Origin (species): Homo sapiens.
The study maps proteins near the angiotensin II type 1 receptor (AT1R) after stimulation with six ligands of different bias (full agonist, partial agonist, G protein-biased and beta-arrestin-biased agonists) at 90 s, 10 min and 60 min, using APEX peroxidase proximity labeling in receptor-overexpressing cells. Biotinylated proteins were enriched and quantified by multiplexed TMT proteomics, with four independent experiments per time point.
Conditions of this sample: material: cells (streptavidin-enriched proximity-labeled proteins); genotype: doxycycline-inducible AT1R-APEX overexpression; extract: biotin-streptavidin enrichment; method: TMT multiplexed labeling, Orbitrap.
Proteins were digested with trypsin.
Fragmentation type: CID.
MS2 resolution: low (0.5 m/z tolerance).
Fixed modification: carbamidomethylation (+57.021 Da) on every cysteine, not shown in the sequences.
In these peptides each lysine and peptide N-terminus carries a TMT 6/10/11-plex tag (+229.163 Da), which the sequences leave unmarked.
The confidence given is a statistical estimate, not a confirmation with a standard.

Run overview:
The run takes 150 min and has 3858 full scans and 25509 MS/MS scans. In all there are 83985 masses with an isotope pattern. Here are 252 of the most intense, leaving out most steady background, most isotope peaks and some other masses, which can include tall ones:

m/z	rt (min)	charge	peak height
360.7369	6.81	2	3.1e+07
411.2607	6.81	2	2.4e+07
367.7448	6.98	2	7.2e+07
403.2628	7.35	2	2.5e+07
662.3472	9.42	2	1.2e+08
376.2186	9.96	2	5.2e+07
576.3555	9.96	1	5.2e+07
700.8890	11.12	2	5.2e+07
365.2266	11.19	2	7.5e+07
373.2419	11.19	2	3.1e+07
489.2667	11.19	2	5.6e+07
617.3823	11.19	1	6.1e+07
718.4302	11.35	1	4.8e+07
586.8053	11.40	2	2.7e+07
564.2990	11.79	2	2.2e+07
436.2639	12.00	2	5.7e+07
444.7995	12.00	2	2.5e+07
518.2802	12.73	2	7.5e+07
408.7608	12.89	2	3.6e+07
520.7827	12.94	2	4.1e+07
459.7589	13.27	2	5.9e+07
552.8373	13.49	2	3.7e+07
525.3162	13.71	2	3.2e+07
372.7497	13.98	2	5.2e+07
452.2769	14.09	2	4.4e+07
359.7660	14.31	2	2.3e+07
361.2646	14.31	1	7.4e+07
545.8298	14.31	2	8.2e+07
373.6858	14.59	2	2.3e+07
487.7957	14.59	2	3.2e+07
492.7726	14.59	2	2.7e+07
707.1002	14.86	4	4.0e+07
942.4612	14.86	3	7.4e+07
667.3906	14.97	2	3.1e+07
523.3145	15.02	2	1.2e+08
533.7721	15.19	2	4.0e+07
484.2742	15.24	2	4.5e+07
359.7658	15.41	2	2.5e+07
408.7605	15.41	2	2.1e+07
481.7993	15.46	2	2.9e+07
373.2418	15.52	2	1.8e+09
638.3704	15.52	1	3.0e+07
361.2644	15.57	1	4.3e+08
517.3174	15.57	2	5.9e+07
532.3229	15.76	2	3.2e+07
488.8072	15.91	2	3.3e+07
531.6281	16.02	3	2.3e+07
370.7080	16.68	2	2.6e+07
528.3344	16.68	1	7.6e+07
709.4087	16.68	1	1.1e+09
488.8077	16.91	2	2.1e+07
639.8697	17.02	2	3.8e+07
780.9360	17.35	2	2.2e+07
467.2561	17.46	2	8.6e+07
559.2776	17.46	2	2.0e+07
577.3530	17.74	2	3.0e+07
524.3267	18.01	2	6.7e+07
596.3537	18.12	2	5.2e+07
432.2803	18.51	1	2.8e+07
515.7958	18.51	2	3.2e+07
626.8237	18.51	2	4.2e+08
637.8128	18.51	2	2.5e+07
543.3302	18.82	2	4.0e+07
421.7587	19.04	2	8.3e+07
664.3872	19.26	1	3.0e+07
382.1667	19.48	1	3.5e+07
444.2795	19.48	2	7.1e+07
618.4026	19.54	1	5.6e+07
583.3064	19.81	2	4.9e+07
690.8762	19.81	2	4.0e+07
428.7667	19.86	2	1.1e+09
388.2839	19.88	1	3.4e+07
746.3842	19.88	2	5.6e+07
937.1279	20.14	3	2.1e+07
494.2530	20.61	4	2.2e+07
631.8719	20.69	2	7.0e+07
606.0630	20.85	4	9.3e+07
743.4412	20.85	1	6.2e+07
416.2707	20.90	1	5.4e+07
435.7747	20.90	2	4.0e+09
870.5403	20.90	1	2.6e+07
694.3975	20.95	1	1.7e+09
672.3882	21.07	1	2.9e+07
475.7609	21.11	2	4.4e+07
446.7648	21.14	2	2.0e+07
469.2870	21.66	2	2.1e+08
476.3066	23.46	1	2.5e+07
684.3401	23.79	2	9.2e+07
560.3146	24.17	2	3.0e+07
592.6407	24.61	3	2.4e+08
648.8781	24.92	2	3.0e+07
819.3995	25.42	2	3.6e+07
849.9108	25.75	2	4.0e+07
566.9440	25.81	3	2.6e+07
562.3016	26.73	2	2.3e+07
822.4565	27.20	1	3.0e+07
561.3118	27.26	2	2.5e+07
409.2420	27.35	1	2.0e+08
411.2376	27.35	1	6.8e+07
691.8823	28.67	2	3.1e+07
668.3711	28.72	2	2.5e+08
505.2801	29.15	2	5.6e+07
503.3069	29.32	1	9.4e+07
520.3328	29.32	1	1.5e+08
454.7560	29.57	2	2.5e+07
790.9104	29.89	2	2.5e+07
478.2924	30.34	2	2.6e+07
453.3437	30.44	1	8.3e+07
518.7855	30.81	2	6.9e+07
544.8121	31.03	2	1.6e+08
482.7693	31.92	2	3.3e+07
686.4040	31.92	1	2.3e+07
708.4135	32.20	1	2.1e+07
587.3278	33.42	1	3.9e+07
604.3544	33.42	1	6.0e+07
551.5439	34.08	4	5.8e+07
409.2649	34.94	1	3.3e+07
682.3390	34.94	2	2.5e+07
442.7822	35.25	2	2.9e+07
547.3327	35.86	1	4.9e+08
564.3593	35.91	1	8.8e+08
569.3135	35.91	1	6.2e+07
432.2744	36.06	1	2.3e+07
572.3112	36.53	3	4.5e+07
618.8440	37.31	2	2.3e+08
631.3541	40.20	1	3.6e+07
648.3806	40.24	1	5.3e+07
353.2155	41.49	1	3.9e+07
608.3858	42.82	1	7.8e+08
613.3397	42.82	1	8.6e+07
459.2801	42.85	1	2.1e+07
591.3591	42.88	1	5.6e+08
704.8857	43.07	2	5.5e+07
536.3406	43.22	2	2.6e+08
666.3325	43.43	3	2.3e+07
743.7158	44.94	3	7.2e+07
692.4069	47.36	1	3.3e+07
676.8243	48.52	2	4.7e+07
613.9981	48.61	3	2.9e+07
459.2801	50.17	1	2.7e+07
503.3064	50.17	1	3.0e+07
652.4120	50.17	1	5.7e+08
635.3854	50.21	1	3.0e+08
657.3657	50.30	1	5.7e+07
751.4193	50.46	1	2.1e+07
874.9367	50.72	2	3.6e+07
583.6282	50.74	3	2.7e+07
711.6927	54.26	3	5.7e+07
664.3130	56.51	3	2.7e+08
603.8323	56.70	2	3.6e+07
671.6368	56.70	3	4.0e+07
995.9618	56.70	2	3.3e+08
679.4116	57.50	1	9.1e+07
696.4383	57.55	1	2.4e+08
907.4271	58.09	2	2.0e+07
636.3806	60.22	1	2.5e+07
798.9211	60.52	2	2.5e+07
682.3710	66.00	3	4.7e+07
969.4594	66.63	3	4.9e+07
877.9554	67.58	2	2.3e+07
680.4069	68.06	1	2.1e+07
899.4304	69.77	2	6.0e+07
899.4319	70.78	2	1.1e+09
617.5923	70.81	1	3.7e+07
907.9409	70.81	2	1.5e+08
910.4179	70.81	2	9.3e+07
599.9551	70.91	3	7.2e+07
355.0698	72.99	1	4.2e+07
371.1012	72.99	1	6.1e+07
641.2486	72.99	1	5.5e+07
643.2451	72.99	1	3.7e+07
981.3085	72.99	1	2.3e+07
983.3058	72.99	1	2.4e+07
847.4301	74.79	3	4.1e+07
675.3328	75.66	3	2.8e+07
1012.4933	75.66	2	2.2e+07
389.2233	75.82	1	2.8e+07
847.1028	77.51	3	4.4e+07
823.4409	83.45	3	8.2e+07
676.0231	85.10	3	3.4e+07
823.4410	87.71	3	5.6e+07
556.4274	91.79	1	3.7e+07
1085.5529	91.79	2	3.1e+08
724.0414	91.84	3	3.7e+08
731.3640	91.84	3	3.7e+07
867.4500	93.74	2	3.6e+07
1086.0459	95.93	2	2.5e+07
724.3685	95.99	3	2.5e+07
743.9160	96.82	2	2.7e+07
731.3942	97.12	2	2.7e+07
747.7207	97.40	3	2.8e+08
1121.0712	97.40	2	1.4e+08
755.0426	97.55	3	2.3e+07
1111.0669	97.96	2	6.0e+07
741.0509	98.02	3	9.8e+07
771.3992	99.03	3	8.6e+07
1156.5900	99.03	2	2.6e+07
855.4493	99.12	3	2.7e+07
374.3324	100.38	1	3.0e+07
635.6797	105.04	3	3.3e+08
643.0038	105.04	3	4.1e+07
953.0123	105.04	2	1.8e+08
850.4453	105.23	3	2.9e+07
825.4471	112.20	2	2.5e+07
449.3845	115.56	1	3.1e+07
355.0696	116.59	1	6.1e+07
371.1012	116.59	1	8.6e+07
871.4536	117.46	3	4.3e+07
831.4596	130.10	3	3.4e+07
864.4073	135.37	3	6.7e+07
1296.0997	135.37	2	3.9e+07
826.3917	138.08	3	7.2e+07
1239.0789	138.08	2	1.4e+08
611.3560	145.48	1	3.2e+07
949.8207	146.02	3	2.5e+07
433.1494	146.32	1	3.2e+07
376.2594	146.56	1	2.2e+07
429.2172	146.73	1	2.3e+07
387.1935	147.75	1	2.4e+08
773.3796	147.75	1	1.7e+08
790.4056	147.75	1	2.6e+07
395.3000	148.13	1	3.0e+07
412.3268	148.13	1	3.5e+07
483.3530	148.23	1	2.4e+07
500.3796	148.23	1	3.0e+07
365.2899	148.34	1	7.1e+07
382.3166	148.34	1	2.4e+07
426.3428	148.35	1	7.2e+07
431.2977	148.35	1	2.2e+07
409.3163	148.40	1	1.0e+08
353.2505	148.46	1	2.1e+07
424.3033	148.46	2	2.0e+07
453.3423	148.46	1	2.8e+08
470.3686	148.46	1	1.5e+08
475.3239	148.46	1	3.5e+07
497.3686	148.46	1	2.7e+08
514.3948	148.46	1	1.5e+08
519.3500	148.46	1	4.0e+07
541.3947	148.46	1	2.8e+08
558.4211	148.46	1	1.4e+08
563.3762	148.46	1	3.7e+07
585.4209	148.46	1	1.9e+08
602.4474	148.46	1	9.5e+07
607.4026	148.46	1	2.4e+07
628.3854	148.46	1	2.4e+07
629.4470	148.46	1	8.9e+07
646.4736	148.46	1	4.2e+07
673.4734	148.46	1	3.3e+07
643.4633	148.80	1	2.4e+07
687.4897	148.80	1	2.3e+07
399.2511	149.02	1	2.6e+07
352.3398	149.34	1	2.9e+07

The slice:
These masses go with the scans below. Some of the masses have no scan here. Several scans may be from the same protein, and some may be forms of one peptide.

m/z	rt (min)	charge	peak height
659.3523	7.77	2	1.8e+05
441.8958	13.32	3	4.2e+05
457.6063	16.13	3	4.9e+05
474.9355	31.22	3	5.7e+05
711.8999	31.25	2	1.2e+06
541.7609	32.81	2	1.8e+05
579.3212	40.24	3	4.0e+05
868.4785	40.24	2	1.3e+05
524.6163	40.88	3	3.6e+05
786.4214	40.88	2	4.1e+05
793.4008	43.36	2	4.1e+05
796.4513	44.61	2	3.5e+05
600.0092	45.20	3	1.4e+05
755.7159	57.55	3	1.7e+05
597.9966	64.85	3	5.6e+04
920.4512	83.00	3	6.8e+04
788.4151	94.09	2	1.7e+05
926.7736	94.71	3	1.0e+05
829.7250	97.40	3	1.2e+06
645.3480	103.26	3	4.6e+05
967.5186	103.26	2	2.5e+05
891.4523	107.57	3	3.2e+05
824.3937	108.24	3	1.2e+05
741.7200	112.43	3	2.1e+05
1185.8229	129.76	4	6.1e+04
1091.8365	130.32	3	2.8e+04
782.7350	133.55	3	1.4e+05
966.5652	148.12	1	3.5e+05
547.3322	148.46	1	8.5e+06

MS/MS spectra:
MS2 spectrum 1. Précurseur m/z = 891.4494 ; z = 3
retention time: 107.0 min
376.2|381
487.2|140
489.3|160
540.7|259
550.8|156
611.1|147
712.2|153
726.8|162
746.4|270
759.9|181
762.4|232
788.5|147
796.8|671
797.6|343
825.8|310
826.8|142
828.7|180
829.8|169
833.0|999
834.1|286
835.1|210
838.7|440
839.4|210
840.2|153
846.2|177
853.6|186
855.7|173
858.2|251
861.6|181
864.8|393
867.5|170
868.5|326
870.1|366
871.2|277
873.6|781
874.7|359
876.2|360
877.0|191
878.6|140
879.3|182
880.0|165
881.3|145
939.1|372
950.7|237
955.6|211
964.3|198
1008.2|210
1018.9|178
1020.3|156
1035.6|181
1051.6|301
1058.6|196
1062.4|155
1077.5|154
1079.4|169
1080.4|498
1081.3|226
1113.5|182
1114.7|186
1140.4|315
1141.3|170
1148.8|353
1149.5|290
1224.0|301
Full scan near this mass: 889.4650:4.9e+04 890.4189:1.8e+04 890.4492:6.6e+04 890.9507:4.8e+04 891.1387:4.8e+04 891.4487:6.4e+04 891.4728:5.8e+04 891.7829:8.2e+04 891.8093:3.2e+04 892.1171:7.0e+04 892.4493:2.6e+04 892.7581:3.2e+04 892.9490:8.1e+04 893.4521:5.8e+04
Fragment matches: 376.2 -> y(1) +K, 489.3 -> y(2) +L, 864.8 -> b(6), 833.0 -> b(13)++, 939.1 -> b(15)++ +IV, 1018.9 -> b(16)++ +C, 1149.5 -> b(18)++ +FL, 878.6 -> y(5)-NH3, 796.8 -> y(4) or y(11)++
Ranking:
1. N(+0.98)GLPDHTDPEDNEIVCFLK: tentative, 60%
2. NGLPDHTDPEDN(+0.98)EIVCFLK: doubtful, 25%
These differ only in where the modification sits.
Source protein: GTPase-activating protein and VPS9 domain-containing protein 1 (GAPVD1, Q14C86)

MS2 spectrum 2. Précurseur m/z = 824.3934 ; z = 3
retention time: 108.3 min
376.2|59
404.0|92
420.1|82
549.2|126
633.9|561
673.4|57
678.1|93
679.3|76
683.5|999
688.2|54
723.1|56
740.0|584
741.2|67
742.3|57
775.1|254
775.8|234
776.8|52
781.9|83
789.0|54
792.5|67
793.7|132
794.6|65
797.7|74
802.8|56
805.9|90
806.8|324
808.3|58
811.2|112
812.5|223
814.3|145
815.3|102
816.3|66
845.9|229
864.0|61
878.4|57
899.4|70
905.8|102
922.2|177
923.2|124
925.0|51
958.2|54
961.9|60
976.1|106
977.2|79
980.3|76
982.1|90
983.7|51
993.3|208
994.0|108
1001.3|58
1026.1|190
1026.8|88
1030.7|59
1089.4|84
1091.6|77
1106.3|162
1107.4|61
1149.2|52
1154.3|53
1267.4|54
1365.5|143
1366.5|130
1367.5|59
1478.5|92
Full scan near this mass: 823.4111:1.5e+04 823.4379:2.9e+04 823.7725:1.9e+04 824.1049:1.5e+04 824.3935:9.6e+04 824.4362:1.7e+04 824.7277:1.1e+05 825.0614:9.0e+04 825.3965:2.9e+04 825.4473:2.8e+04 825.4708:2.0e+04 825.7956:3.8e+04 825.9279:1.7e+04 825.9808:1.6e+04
Fragment matches: 420.1 -> y(3) +MNR, 549.2 -> y(4) +E, 678.1 -> y(5) +E, 922.2 -> y(7) +ED, 993.3 -> y(8) +A, 1106.3 -> y(9) +L, 673.4 -> b(4), 633.9 -> b(9)++, 1365.5 -> b(10) +V, 683.5 -> b(10)++, 1478.5 -> b(11) +L, 740.0 -> b(11)++, 775.8 -> b(12)++ +A, 961.9 -> b(15)++ +EDE, 1026.8 -> b(16)++ +E, 1149.2 -> b(18)++ +MN, 976.1 -> y(8)-NH3, 1089.4 -> y(9)-NH3, 923.2 -> y(7) M+1, 977.2 -> y(8)-NH3 M+1, 1107.4 -> y(9) M+1, 1366.5 -> b(10) M+1
Ranking:
1. CVALSDYDLVLAEDEEMNR: fairly confident, 90%
Source protein: Guanine nucleotide-binding protein G(i) subunit alpha-3 (GNAI3, P08754) (or a close relative)

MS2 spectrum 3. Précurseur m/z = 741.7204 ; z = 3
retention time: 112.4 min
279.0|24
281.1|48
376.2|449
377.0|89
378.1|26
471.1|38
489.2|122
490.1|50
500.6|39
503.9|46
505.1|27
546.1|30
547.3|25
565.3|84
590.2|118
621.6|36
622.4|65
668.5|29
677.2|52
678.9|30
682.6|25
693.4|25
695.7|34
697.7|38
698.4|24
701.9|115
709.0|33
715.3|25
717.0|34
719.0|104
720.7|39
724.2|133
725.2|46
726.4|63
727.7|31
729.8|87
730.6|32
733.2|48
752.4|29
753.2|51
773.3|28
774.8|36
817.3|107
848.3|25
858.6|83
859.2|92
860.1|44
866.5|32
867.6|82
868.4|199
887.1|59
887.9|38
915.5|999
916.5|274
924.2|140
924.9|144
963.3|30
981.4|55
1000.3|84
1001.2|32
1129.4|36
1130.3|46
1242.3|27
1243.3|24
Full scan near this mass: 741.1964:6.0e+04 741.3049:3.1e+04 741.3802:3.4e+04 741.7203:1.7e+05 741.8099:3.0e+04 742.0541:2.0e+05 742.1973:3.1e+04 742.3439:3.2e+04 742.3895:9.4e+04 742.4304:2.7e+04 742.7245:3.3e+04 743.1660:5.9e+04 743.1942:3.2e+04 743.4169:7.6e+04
Fragment matches: 376.2 -> y(1) +K, 489.2 -> y(2) +L, 590.2 -> y(3) +T, 866.5 -> y(5) +FE, 981.4 -> y(6) +D, 733.2 -> y(10)++, 546.1 -> b(3) +DSN, 1000.3 -> b(7), 500.6 -> b(7)++, 1129.4 -> b(8) +E, 565.3 -> b(8)++, 1242.3 -> b(9) +I, 621.6 -> b(9)++, 817.3 -> b(12)++ +DFE, 868.4 -> b(13)++ +T, 924.9 -> b(14)++ +L, 848.3 -> y(5)-H2O, 963.3 -> y(6)-H2O, 724.2 -> y(10)-H2O++, 915.5 -> b(14)-H2O++, 859.2 -> a(6) or b(13)-H2O++, 377.0 -> y(1) M+1, 490.1 -> y(2) M+1, 1001.2 -> b(7) M+1, 1243.3 -> b(9) M+1
Ranking:
1. DSNPDEIEIDFETLK: confident, 99%
Source protein: Bromodomain-containing protein 3 (BRD3, Q15059)

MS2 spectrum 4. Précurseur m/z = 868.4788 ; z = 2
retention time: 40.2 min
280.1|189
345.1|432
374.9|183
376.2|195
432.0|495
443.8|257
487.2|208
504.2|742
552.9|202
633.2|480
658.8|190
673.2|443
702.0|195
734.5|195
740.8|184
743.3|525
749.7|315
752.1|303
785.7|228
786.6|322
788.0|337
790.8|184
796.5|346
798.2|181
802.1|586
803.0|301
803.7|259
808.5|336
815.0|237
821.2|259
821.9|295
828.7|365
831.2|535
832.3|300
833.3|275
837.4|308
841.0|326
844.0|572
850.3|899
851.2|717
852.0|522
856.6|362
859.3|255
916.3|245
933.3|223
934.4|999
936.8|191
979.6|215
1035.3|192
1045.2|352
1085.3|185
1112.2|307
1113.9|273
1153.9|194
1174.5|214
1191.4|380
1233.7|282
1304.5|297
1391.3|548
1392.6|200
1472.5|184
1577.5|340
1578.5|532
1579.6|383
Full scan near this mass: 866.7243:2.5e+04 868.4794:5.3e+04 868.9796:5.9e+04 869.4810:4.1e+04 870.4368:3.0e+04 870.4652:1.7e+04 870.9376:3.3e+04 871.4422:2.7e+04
Fragment matches: 376.2 -> y(1) +K, 504.2 -> y(2) +Q, 633.2 -> y(3) +E, 821.2 -> y(5) +ST, 934.4 -> y(6) +L, 1191.4 -> y(8) +QE, 1304.5 -> y(9) +L, 345.1 -> b(1) +D, 432.0 -> b(2) +S, 673.2 -> b(4) +LQ, 487.2 -> y(2)-NH3, 916.3 -> y(6)-H2O, 1174.5 -> y(8)-NH3, 859.3 -> precursor-H2O++
Ranking:
1. DSLQELSTEQK: confident, 99%
Source protein: Nuclear pore complex protein Nup88 (NUP88, Q99567)

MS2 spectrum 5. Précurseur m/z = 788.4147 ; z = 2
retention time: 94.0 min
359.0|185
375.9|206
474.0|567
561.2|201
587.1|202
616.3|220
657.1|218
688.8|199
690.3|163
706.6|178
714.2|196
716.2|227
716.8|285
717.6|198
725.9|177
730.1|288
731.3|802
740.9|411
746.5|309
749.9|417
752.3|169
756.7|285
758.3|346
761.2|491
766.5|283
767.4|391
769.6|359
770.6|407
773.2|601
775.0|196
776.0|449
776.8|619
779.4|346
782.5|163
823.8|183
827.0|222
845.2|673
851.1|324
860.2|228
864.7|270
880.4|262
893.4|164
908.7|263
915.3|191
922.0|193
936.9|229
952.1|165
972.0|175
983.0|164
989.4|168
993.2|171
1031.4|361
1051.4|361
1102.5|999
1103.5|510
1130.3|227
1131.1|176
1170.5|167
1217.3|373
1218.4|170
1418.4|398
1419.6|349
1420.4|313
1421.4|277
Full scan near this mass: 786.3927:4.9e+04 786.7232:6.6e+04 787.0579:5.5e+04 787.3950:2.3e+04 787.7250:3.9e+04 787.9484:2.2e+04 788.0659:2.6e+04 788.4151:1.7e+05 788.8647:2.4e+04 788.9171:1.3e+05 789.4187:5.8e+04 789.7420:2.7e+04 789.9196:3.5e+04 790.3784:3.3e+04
Fragment matches: 731.3 -> y(6), 989.4 -> y(8) +EE, 1102.5 -> y(9) +L, 1217.3 -> y(10) +D, 359.0 -> b(1) +E, 474.0 -> b(2) +D, 587.1 -> b(3) +L, 716.2 -> b(4) +E, 845.2 -> b(5) +E, 1031.4 -> b(6) +W, 1130.3 -> b(7) +V, 779.4 -> precursor-H2O++, 1103.5 -> y(9) M+1, 1131.1 -> b(7) M+1, 1218.4 -> y(10) M+1
Ranking:
1. EDLEEWVTIGR: confident, 99%
Source protein: Importin-4 (IPO4, Q8TEX9)

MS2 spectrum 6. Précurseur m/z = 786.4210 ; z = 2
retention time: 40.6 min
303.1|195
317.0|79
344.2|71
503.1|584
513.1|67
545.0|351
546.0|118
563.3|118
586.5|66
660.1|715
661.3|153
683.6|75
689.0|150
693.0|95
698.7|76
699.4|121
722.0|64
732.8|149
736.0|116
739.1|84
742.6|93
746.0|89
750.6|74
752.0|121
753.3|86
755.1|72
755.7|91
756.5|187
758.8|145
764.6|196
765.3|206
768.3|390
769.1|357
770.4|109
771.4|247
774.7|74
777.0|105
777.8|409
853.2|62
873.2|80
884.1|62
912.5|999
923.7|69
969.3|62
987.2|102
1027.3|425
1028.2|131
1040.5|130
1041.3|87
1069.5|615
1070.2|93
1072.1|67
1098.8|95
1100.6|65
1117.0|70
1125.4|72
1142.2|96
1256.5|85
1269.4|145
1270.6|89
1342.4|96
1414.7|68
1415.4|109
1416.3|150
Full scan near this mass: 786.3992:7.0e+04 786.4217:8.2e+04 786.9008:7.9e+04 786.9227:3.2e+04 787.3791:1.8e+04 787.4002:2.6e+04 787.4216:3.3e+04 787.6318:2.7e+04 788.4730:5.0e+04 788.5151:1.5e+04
Fragment matches: 303.1 -> y(2) +QR, 503.1 -> y(4) +AE, 689.0 -> y(6) +AD, 873.2 -> y(8) +AI, 987.2 -> y(9) +N, 344.2 -> b(1) +N, 699.4 -> b(4) +LQN, 1069.5 -> b(8), 1269.4 -> b(10) +AE, 969.3 -> y(9)-H2O, 753.3 -> b(5)-NH3
Ranking:
1. NLQNAIADAEQR: confident, 99%
Source protein: Keratin, type II cytoskeletal 5 (KRT5, P13647) (or a close relative), a common contaminant

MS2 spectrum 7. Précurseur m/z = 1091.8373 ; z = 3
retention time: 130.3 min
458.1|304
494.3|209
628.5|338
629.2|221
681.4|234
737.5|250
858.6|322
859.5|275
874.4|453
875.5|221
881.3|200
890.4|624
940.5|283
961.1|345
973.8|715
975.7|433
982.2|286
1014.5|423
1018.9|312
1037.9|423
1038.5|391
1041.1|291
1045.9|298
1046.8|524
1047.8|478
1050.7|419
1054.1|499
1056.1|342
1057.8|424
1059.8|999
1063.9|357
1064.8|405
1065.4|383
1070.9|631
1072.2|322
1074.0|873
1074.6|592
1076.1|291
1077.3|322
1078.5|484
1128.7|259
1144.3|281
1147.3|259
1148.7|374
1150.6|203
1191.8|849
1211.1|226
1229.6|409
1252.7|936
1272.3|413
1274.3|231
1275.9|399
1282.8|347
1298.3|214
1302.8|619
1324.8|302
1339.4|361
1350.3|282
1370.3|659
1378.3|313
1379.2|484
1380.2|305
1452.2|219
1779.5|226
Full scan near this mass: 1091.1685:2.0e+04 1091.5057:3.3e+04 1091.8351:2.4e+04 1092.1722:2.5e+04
Fragment matches: 858.6 -> y(7), 1041.1 -> y(18)++, 458.1 -> b(2) +DI, 874.4 -> b(6), 1191.8 -> b(9) +SET, 890.4 -> b(14)++, 975.7 -> b(16)++ +LG, 1018.9 -> b(17)++ +S, 1147.3 -> y(20)-H2O++, 875.5 -> b(6) M+1
Ranking:
1. DISETVSETWSTDVLGSDFDPNIDEDR with an M+2 precursor: leaning, 75%
2. DISETVSETWSTDVLGSDFDPN(+0.98)IDEDR with an M+1 precursor: doubtful, 10%
Either deamidation, or the instrument picked a heavier isotope.
Source protein: GTPase-activating protein and VPS9 domain-containing protein 1 (GAPVD1, Q14C86)

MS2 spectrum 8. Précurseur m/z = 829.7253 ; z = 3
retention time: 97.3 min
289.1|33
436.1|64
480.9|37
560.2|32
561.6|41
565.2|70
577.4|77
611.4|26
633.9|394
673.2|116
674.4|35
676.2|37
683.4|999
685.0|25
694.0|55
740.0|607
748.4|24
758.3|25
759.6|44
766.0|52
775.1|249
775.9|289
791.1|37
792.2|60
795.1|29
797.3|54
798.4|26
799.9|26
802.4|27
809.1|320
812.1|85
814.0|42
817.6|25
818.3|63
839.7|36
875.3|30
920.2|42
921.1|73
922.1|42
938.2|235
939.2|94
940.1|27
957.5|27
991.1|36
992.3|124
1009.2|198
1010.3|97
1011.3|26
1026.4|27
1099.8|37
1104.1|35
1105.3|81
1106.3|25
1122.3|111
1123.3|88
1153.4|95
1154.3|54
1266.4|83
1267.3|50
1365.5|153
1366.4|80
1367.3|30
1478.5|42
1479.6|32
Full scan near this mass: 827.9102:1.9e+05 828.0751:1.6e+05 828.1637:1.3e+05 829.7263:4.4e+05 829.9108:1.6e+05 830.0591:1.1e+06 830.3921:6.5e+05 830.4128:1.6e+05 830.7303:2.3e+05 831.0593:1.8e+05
Compared with scan 2, this peptide measures about 16.00 Da heavier. Shared peaks include scan 2's b(4), b(9)++, b(10), b(10)++, b(11), b(11)++, b(12)++ and b(16)++. Shifted by that mass: scan 2's y(3) to 436.1, y(4) to 565.2, y(5) to 694.0, y(7) to 938.2, y(8) to 1009.2.
Fragment matches: 289.1 -> y(2) +NR, 436.1 -> y(3) +M(+15.99), 565.2 -> y(4) +E, 694.0 -> y(5) +E, 809.1 -> y(6) +D, 938.2 -> y(7) +E, 1009.2 -> y(8) +A, 1122.3 -> y(9) +L, 561.6 -> y(9)++, 560.2 -> b(3) +CVA, 673.2 -> b(4) +L, 875.3 -> b(6) +SD, 1153.4 -> b(8) +YD, 1266.4 -> b(9) +L, 633.9 -> b(9)++, 1365.5 -> b(10) +V, 683.4 -> b(10)++, 1478.5 -> b(11) +L, 740.0 -> b(11)++, 775.9 -> b(12)++ +A, 839.7 -> b(13)++ +E, 1026.4 -> b(16)++ +DEE, 1099.8 -> b(17)++ +M(+15.99), 791.1 -> y(6)-H2O, 920.2 -> y(7)-H2O, 992.3 -> y(8)-NH3, 1105.3 -> y(9)-NH3, 674.4 -> b(4) M+1, 939.2 -> y(7) M+1, 1010.3 -> y(8) M+1, 1106.3 -> y(9)-NH3 M+1, 1123.3 -> y(9) M+1, 1154.3 -> b(8) M+1, 1267.3 -> b(9) M+1, 1366.4 -> b(10) M+1, 1479.6 -> b(11) M+1
Ranking:
1. CVALSDYDLVLAEDEEM(+15.99)NR: confident, 99%
Source protein: Guanine nucleotide-binding protein G(i) subunit alpha-3 (GNAI3, P08754) (or a close relative)

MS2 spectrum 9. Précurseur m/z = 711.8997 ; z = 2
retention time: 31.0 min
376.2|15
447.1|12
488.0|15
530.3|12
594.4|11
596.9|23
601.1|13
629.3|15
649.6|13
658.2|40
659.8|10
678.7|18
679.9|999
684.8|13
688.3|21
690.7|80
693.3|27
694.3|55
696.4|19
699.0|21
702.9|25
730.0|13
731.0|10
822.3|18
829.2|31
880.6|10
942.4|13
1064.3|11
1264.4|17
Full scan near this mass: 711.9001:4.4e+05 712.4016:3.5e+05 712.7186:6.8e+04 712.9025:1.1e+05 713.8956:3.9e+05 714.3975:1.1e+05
Fragment matches: 693.3 -> y(4), 829.2 -> b(5), 702.9 -> precursor-H2O++
Ranking:
1. EEIEVM(+15.99)AK: fairly confident, 90%
Source protein: CAAX prenyl protease 1 homolog (ZMPSTE24, O75844)

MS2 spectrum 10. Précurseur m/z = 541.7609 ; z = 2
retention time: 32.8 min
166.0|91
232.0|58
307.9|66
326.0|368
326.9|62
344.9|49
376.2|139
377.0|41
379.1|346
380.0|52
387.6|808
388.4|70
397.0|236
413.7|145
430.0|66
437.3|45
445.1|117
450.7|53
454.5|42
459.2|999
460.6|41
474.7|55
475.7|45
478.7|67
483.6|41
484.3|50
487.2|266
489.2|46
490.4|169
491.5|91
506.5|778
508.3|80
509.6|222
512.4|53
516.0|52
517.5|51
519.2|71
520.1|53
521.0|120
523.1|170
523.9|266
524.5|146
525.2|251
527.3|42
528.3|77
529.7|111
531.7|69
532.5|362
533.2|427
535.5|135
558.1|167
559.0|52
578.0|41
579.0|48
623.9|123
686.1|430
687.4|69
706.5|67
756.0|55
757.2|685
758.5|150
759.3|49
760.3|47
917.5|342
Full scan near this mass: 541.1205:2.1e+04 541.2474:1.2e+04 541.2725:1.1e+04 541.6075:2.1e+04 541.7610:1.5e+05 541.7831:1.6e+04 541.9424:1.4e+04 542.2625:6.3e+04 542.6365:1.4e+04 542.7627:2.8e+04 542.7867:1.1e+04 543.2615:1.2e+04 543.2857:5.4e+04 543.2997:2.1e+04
Fragment matches: 166.0 -> y(1) +F, 326.0 -> y(2) +C, 397.0 -> y(3) +A, 525.2 -> y(4) +Q, 459.2 -> b(3) +DGG, 558.1 -> b(4) +V, 686.1 -> b(5) +Q, 757.2 -> b(6) +A, 917.5 -> b(7) +C, 307.9 -> y(2)-H2O, 379.1 -> y(3)-H2O, 532.5 -> precursor-H2O++, 380.0 -> y(3)-H2O M+1, 559.0 -> b(4) M+1
Ranking:
1. DGGVQACF: confident, 99%
Source protein: Guanine nucleotide-binding protein G(i) subunit alpha-3 (GNAI3, P08754) (or a close relative)

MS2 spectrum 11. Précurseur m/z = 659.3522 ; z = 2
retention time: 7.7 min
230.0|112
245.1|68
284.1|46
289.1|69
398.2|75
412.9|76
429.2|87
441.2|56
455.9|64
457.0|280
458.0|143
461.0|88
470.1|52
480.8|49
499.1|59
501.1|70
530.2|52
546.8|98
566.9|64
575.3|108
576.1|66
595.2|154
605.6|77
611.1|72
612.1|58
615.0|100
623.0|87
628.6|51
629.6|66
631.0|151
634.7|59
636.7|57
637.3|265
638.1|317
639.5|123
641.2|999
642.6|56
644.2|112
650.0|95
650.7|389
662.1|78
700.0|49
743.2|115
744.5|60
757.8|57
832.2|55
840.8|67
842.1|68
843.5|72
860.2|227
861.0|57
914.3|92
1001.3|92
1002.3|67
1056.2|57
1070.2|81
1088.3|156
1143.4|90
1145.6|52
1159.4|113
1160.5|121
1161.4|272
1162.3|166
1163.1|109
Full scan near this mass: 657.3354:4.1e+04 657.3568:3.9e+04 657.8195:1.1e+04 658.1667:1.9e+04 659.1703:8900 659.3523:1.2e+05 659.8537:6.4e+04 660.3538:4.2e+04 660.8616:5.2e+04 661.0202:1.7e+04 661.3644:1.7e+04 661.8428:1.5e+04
Fragment matches: 743.2 -> y(7), 429.2 -> y(8)++ +N, 914.3 -> y(9) +G, 1001.3 -> y(10) +S, 501.1 -> y(10)++, 461.0 -> b(3) +SSG, 575.3 -> b(4) +N, 662.1 -> b(5) +S, 860.2 -> b(7) +PT, 1056.2 -> b(9) +PV, 1143.4 -> b(10) +S, 441.2 -> y(4)-NH3, 644.2 -> b(5)-H2O, 842.1 -> b(7)-H2O, 289.1 -> a(1), 650.7 -> precursor-H2O++, 861.0 -> b(7) M+1, 1002.3 -> y(10) M+1
Ranking:
1. SSGNSPTPVSR: confident, 99%
Source protein: BAG family molecular chaperone regulator 4 (BAG4, O95429)

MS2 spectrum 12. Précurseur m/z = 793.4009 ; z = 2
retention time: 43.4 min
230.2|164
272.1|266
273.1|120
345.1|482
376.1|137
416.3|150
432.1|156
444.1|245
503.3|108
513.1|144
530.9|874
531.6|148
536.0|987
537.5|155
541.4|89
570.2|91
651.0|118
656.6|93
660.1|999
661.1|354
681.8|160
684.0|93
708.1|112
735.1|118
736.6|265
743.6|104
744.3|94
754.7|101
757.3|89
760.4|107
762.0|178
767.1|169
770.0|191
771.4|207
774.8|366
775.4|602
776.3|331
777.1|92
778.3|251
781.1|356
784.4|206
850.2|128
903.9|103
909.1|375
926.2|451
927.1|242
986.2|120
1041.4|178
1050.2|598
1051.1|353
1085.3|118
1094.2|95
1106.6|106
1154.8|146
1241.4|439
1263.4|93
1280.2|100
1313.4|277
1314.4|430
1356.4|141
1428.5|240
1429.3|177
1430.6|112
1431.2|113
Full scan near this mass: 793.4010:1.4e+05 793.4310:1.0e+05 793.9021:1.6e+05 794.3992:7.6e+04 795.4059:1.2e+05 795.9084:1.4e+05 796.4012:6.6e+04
Fragment matches: 376.1 -> y(1) +K, 536.0 -> y(2) +C, 926.2 -> y(5) +QFD, 1041.4 -> y(6) +D, 1241.4 -> y(8) +SL, 345.1 -> b(1) +D, 432.1 -> b(2) +S, 660.1 -> b(4) +LD, 1050.2 -> b(7) +QFD, 781.1 -> y(4)-NH3, 784.4 -> precursor-H2O++, 661.1 -> b(4) M+1, 927.1 -> y(5) M+1, 1051.1 -> b(7) M+1
Ranking:
1. DSLDQFDCK: confident, 99%
Source protein: Exportin-5 (XPO5, Q9HAV4)

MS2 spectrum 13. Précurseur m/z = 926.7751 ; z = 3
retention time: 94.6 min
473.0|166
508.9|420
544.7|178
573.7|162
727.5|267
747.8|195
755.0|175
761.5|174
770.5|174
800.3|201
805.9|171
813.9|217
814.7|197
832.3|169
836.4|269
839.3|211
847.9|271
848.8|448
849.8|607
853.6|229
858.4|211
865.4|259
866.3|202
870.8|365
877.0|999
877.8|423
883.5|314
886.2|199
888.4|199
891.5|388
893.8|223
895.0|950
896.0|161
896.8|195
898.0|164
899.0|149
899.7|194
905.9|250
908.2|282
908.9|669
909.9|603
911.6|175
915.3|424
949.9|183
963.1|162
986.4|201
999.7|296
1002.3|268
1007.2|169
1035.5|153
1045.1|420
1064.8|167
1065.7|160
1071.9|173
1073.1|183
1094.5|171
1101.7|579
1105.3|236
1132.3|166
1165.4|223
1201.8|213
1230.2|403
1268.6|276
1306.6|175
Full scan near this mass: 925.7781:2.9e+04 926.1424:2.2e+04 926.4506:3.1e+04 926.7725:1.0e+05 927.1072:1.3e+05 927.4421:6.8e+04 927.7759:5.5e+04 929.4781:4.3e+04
Fragment matches: 761.5 -> b(5), 1268.6 -> b(10), 727.5 -> b(12)++ +QG, 1045.1 -> b(18)++, 1101.7 -> b(19)++ +L, 1230.2 -> b(21)++ +QE
Ranking:
1. EAM(+15.99)ALDGTAYQGSSSTCILQETSL: tentative, 60%
Source protein: Sodium-dependent multivitamin transporter (SLC5A6, Q9Y289), if the peptide is right

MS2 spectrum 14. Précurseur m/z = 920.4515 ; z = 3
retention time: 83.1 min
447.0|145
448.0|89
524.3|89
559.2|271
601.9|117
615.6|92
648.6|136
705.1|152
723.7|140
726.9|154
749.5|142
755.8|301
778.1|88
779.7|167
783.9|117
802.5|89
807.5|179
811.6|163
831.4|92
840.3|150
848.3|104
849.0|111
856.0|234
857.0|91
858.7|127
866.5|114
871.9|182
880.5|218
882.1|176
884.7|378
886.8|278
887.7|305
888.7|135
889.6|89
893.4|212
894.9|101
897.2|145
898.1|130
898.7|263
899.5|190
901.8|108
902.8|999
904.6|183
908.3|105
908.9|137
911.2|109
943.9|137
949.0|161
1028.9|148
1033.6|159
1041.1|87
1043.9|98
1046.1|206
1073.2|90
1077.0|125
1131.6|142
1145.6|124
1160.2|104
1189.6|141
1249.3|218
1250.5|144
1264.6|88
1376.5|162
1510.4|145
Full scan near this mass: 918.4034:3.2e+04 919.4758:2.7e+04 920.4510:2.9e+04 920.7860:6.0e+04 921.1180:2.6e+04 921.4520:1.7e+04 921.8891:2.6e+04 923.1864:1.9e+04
Fragment matches: 1249.3 -> y(11), 559.2 -> b(3) +EAE, 705.1 -> b(11)++, 1510.4 -> b(12) +T, 755.8 -> b(12)++
Ranking:
1. EAEPPPVEAM(+15.99)LTPASQNDLSDFR: tentative, 60%
Source protein: Taperin (TPRN, Q4KMQ1), if the peptide is right

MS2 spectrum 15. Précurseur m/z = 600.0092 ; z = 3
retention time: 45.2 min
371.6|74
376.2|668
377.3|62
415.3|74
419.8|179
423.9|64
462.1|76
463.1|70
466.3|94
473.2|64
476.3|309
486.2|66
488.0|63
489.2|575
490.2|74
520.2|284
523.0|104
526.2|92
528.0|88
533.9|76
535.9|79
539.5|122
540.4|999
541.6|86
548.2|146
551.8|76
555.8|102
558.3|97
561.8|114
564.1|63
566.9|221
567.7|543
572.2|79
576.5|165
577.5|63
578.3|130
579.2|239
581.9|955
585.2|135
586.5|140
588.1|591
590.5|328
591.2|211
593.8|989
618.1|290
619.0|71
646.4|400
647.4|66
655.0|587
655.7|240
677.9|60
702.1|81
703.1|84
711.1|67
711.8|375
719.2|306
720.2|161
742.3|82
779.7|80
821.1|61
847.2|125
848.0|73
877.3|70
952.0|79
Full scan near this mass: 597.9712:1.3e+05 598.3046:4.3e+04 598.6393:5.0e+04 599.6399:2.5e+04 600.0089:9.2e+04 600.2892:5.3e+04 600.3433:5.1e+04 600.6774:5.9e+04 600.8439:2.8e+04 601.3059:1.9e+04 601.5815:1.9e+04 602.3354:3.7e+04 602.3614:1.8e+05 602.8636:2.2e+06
Fragment matches: 376.2 -> y(1) +K, 489.2 -> y(2) +L, 618.1 -> y(3) +E, 719.2 -> y(4) +T, 847.2 -> y(5) +Q, 419.8 -> b(5)++, 476.3 -> b(6)++ +L, 540.4 -> b(7)++ +Q, 590.5 -> b(8)++ +T, 655.0 -> b(9)++ +E, 711.8 -> b(10)++ +L, 581.9 -> b(8)-H2O++, 646.4 -> b(9)-H2O++, 593.8 -> precursor-H2O+++, 377.3 -> y(1) M+1, 490.2 -> y(2) M+1, 619.0 -> y(3) M+1
Ranking:
1. EHINDLQTELK: confident, 99%
Source protein: Serine/threonine-protein kinase LMTK2 (LMTK2, Q8IWU2)

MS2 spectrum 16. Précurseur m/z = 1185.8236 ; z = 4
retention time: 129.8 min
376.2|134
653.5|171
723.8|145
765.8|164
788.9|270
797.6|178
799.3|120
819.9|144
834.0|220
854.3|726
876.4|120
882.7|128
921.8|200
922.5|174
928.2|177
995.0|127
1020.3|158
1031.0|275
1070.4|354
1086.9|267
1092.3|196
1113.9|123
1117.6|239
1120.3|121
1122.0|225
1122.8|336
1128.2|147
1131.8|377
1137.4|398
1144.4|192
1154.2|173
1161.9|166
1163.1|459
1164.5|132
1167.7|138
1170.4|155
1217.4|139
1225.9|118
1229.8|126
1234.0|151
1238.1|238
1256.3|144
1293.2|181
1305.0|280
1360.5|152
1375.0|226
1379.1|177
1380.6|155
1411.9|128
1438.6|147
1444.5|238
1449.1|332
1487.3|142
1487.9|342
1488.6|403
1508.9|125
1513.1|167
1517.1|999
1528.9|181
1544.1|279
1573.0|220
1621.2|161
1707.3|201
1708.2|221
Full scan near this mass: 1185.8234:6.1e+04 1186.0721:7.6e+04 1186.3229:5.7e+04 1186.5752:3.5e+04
Fragment matches: 921.8 -> y(6), 1508.9 -> y(12), 1488.6 -> y(25)++, 1517.1 -> y(26)++ +G, 1161.9 -> y(9)-NH3, 1621.2 -> y(28)-H2O++
Ranking:
1. NTTGIEESTDGM(+15.99)ILGPEDLSYQIYDVSGESNSAVSTEDLK with an M+1 precursor: fairly confident, 85%
Source protein: La-related protein 4 (LARP4, Q71RC2)

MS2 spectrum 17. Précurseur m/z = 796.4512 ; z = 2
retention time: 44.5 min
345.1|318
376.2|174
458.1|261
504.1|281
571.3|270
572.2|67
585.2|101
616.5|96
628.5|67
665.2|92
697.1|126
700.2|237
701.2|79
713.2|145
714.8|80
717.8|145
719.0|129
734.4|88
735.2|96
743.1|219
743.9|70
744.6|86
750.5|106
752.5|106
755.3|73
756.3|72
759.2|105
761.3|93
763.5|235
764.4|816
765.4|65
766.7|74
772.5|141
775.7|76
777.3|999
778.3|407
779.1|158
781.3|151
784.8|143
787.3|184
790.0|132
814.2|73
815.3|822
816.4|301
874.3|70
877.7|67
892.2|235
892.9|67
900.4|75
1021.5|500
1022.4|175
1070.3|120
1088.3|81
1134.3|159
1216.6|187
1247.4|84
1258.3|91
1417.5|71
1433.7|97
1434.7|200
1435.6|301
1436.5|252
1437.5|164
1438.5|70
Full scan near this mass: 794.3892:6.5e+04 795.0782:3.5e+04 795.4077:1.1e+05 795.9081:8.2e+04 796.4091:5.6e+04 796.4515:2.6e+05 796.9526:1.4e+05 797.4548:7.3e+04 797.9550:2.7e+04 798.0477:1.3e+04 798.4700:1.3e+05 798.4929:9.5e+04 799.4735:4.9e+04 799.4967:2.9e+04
Fragment matches: 376.2 -> y(1) +K, 504.1 -> y(2) +Q, 777.3 -> y(5) +SSV, 892.2 -> y(6) +D, 1021.5 -> y(7) +E, 1134.3 -> y(8) +I, 1247.4 -> y(9) +L, 345.1 -> b(1) +D, 458.1 -> b(2) +L, 571.3 -> b(3) +I, 700.2 -> b(4) +E, 815.3 -> b(5) +D, 1088.3 -> b(8) +SSV, 1216.6 -> b(9) +Q, 585.2 -> y(3)-H2O, 759.2 -> y(5)-H2O, 1070.3 -> b(8)-H2O, 787.3 -> precursor-H2O++, 572.2 -> b(3) M+1, 701.2 -> b(4) M+1, 778.3 -> y(5) M+1, 816.4 -> b(5) M+1, 1022.4 -> y(7) M+1
Ranking:
1. DLIEDSSVQK: confident, 99%
Source protein: La-related protein 4 (LARP4, Q71RC2)

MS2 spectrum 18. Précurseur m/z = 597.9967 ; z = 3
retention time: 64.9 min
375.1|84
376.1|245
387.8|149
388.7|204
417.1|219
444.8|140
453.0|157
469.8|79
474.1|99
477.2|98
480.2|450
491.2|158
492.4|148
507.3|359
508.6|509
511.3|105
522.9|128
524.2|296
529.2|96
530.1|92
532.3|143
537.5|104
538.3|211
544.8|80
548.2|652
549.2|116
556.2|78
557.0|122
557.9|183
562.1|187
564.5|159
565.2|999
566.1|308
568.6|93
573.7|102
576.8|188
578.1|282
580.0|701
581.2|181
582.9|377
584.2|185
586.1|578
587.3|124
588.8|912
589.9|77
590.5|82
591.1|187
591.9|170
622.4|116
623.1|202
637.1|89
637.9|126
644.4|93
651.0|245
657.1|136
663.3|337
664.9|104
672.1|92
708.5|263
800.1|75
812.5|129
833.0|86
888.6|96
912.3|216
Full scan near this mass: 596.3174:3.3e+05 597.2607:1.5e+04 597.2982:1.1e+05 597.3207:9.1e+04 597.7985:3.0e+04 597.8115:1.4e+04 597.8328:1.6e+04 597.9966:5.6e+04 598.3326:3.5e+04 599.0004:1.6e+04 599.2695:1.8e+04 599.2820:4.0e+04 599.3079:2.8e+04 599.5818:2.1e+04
Fragment matches: 376.1 -> y(1) +K, 491.2 -> y(2) +D, 548.2 -> y(3) +G, 663.3 -> y(4) +D, 417.1 -> y(6)++ +GL, 453.0 -> y(7)++ +A, 573.7 -> y(9)++ +EL, 888.6 -> b(6), 444.8 -> b(6)++, 480.2 -> b(7)++ +A, 508.6 -> b(8)++ +G, 565.2 -> b(9)++ +L, 529.2 -> b(3)-H2O, 556.2 -> b(9)-H2O++, 623.1 -> b(10)++ or y(10)++, 549.2 -> y(3) M+1
Ranking:
1. TTDVELAGLDGDK: confident, 99%
Source protein: Protein transport protein Sec24C (SEC24C, P53992)

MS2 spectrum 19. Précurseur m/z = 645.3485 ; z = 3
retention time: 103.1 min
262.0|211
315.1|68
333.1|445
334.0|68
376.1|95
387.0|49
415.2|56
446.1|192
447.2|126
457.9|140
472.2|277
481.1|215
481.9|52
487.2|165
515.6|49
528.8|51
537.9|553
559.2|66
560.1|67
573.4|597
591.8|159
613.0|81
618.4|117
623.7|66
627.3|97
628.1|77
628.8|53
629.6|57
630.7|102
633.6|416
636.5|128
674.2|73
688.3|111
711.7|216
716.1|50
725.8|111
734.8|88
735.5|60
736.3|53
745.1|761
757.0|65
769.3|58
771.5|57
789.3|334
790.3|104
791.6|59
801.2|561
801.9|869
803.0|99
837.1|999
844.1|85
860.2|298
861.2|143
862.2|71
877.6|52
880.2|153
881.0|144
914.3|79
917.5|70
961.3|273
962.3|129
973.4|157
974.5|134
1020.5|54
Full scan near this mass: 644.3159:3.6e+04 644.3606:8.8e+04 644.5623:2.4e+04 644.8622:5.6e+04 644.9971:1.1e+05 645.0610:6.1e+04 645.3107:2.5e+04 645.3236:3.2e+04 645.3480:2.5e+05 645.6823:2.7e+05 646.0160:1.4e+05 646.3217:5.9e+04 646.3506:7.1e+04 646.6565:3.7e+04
Fragment matches: 262.0 -> y(2) +SR, 333.1 -> y(3) +A, 446.1 -> y(4) +L, 559.2 -> y(5) +I, 674.2 -> y(6) +D, 789.3 -> y(7) +D, 860.2 -> y(8) +A, 973.4 -> y(9) +L, 487.2 -> y(9)++, 961.3 -> b(7), 537.9 -> b(8)++ +L, 630.7 -> b(10)++ +AD, 688.3 -> b(11)++ +D, 745.1 -> b(12)++ +I, 801.9 -> b(13)++ +L, 837.1 -> b(14)++ +A, 573.4 -> b(9)++ or b(3), 790.3 -> y(7) M+1, 861.2 -> y(8) M+1, 962.3 -> b(7) M+1
Ranking:
1. LTESDSVLADDILASR: confident, 99%
Source protein: Serine/threonine-protein kinase LMTK2 (LMTK2, Q8IWU2)

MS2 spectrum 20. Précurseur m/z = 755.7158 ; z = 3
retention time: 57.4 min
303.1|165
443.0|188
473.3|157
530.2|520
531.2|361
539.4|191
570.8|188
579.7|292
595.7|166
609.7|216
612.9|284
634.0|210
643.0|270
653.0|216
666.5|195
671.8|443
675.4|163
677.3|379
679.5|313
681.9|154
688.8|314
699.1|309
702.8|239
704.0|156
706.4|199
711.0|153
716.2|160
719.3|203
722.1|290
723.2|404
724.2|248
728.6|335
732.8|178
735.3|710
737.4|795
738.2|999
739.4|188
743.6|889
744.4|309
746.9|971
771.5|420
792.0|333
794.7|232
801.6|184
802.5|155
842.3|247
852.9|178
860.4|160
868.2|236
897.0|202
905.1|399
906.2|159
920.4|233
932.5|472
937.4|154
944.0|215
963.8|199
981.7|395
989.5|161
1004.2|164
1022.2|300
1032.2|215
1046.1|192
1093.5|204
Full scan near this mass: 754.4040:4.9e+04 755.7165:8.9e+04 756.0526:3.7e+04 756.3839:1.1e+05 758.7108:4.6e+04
Fragment matches: 303.1 -> y(2) +QR, 530.2 -> y(5) +GAV, 677.3 -> y(6) +F, 792.0 -> y(7) +D, 905.1 -> y(8) +L, 719.3 -> y(13)++, 579.7 -> b(9)++, 737.4 -> b(12)++ +SDL, 794.7 -> b(13)++ +D, 868.2 -> b(14)++ +F, 897.0 -> b(15)++ +G, 932.5 -> b(16)++ +A, 981.7 -> b(17)++ +V, 1046.1 -> b(18)++ +Q, 671.8 -> b(11)-H2O++, 906.2 -> y(8) M+1
Ranking:
1. SVQVQGDNTSDLDFGAVQR: confident, 99%
Source protein: Phosphoribosylformylglycinamidine synthase (PFAS, O15067)

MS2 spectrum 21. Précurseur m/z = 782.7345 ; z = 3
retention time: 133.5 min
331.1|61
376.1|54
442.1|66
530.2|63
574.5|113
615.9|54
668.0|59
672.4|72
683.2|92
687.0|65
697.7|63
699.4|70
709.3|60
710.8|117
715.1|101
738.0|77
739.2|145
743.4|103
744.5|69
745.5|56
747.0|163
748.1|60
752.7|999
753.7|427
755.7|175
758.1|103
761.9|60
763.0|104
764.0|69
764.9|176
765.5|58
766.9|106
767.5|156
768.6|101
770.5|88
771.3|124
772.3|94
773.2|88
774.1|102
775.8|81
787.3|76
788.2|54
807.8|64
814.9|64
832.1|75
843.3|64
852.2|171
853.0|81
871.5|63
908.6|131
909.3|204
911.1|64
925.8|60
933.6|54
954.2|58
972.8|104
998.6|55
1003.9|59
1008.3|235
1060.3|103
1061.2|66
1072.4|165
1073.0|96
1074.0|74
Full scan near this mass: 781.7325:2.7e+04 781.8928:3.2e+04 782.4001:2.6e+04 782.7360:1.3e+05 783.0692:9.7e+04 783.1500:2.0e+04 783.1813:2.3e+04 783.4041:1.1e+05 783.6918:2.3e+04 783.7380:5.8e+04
Fragment matches: 331.1 -> y(3) +QIA, 530.2 -> y(5) +QA, 574.5 -> b(9)++, 752.7 -> b(12)++ +DQI, 909.3 -> b(15)++ +AEL, 1073.0 -> b(18)++ +QAQ, 743.4 -> b(12)-H2O++
Ranking:
1. LEGDSTDLSDQIAELQAQIA: leaning, 80%
Source protein: Myosin-9 (MYH9, P35579), if the peptide is right

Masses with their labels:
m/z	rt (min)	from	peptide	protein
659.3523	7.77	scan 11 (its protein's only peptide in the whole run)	SSGNSPTPVSR	BAG4 (rests on one peptide)
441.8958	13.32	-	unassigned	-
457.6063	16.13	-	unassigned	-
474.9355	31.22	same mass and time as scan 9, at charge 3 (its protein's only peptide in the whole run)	EEIEVM(+15.99)AK	ZMPSTE24 (rests on one peptide)
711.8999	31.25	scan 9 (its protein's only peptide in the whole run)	EEIEVM(+15.99)AK	ZMPSTE24 (rests on one peptide)
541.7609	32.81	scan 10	DGGVQACF	GNAI3 (or a close relative)
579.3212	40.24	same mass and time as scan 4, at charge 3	DSLQELSTEQK	NUP88
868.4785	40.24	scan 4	DSLQELSTEQK	NUP88
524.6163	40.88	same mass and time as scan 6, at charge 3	NLQNAIADAEQR	KRT5 (or a close relative), a contaminant
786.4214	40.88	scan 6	NLQNAIADAEQR	KRT5 (or a close relative), a contaminant
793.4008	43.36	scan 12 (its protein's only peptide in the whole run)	DSLDQFDCK	XPO5 (rests on one peptide)
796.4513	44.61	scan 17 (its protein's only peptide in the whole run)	DLIEDSSVQK	LARP4 (rests on one peptide)
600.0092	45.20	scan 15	EHINDLQTELK	LMTK2
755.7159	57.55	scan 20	SVQVQGDNTSDLDFGAVQR	PFAS
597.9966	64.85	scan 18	TTDVELAGLDGDK	SEC24C
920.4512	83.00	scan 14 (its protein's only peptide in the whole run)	EAEPPPVEAM(+15.99)LTPASQNDLSDFR (uncertain)	TPRN, if the peptide is right (rests on one peptide)
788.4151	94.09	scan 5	EDLEEWVTIGR	IPO4
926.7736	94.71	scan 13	EAM(+15.99)ALDGTAYQGSSSTCILQETSL (uncertain)	SLC5A6, if the peptide is right
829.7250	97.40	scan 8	CVALSDYDLVLAEDEEM(+15.99)NR	GNAI3 (or a close relative)
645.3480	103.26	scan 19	LTESDSVLADDILASR	LMTK2
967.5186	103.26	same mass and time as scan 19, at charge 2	LTESDSVLADDILASR	LMTK2
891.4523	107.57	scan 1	N(+0.98)GLPDHTDPEDNEIVCFLK (site uncertain)	GAPVD1
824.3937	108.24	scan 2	CVALSDYDLVLAEDEEMNR	GNAI3 (or a close relative)
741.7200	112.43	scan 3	DSNPDEIEIDFETLK	BRD3
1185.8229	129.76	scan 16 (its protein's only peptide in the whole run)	NTTGIEESTDGM(+15.99)ILGPEDLSYQIYDVSGESNSAVSTEDLK with an M+1 precursor	LARP4 (rests on one peptide)
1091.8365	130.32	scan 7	DISETVSETWSTDVLGSDFDPNIDEDR with an M+2 precursor (uncertain)	GAPVD1
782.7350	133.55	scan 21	LEGDSTDLSDQIAELQAQIA (uncertain)	MYH9, if the peptide is right
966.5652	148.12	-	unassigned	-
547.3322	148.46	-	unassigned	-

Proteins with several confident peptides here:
- Scans 1 and 7: 2 peptides of GTPase-activating protein and VPS9 domain-containing protein 1 (GAPVD1, Q14C86). These scans cover residues 646-672 and 1145-1163 of its 1478 residues.
- Scans 2, 8 and 10: 2 peptides of Guanine nucleotide-binding protein G(i) subunit alpha-3 (GNAI3, P08754). These scans cover residues 133-140 and 224-242 of its 354 residues. Each could also come from a close relative.
- Scans 15 and 19: 2 peptides of Serine/threonine-protein kinase LMTK2 (LMTK2, Q8IWU2). These scans cover residues 740-750 and 896-911 of its 1503 residues.
- Scans 16 and 17: 2 peptides of La-related protein 4 (LARP4, Q71RC2). These scans cover residues 81-120 and 563-572 of its 724 residues.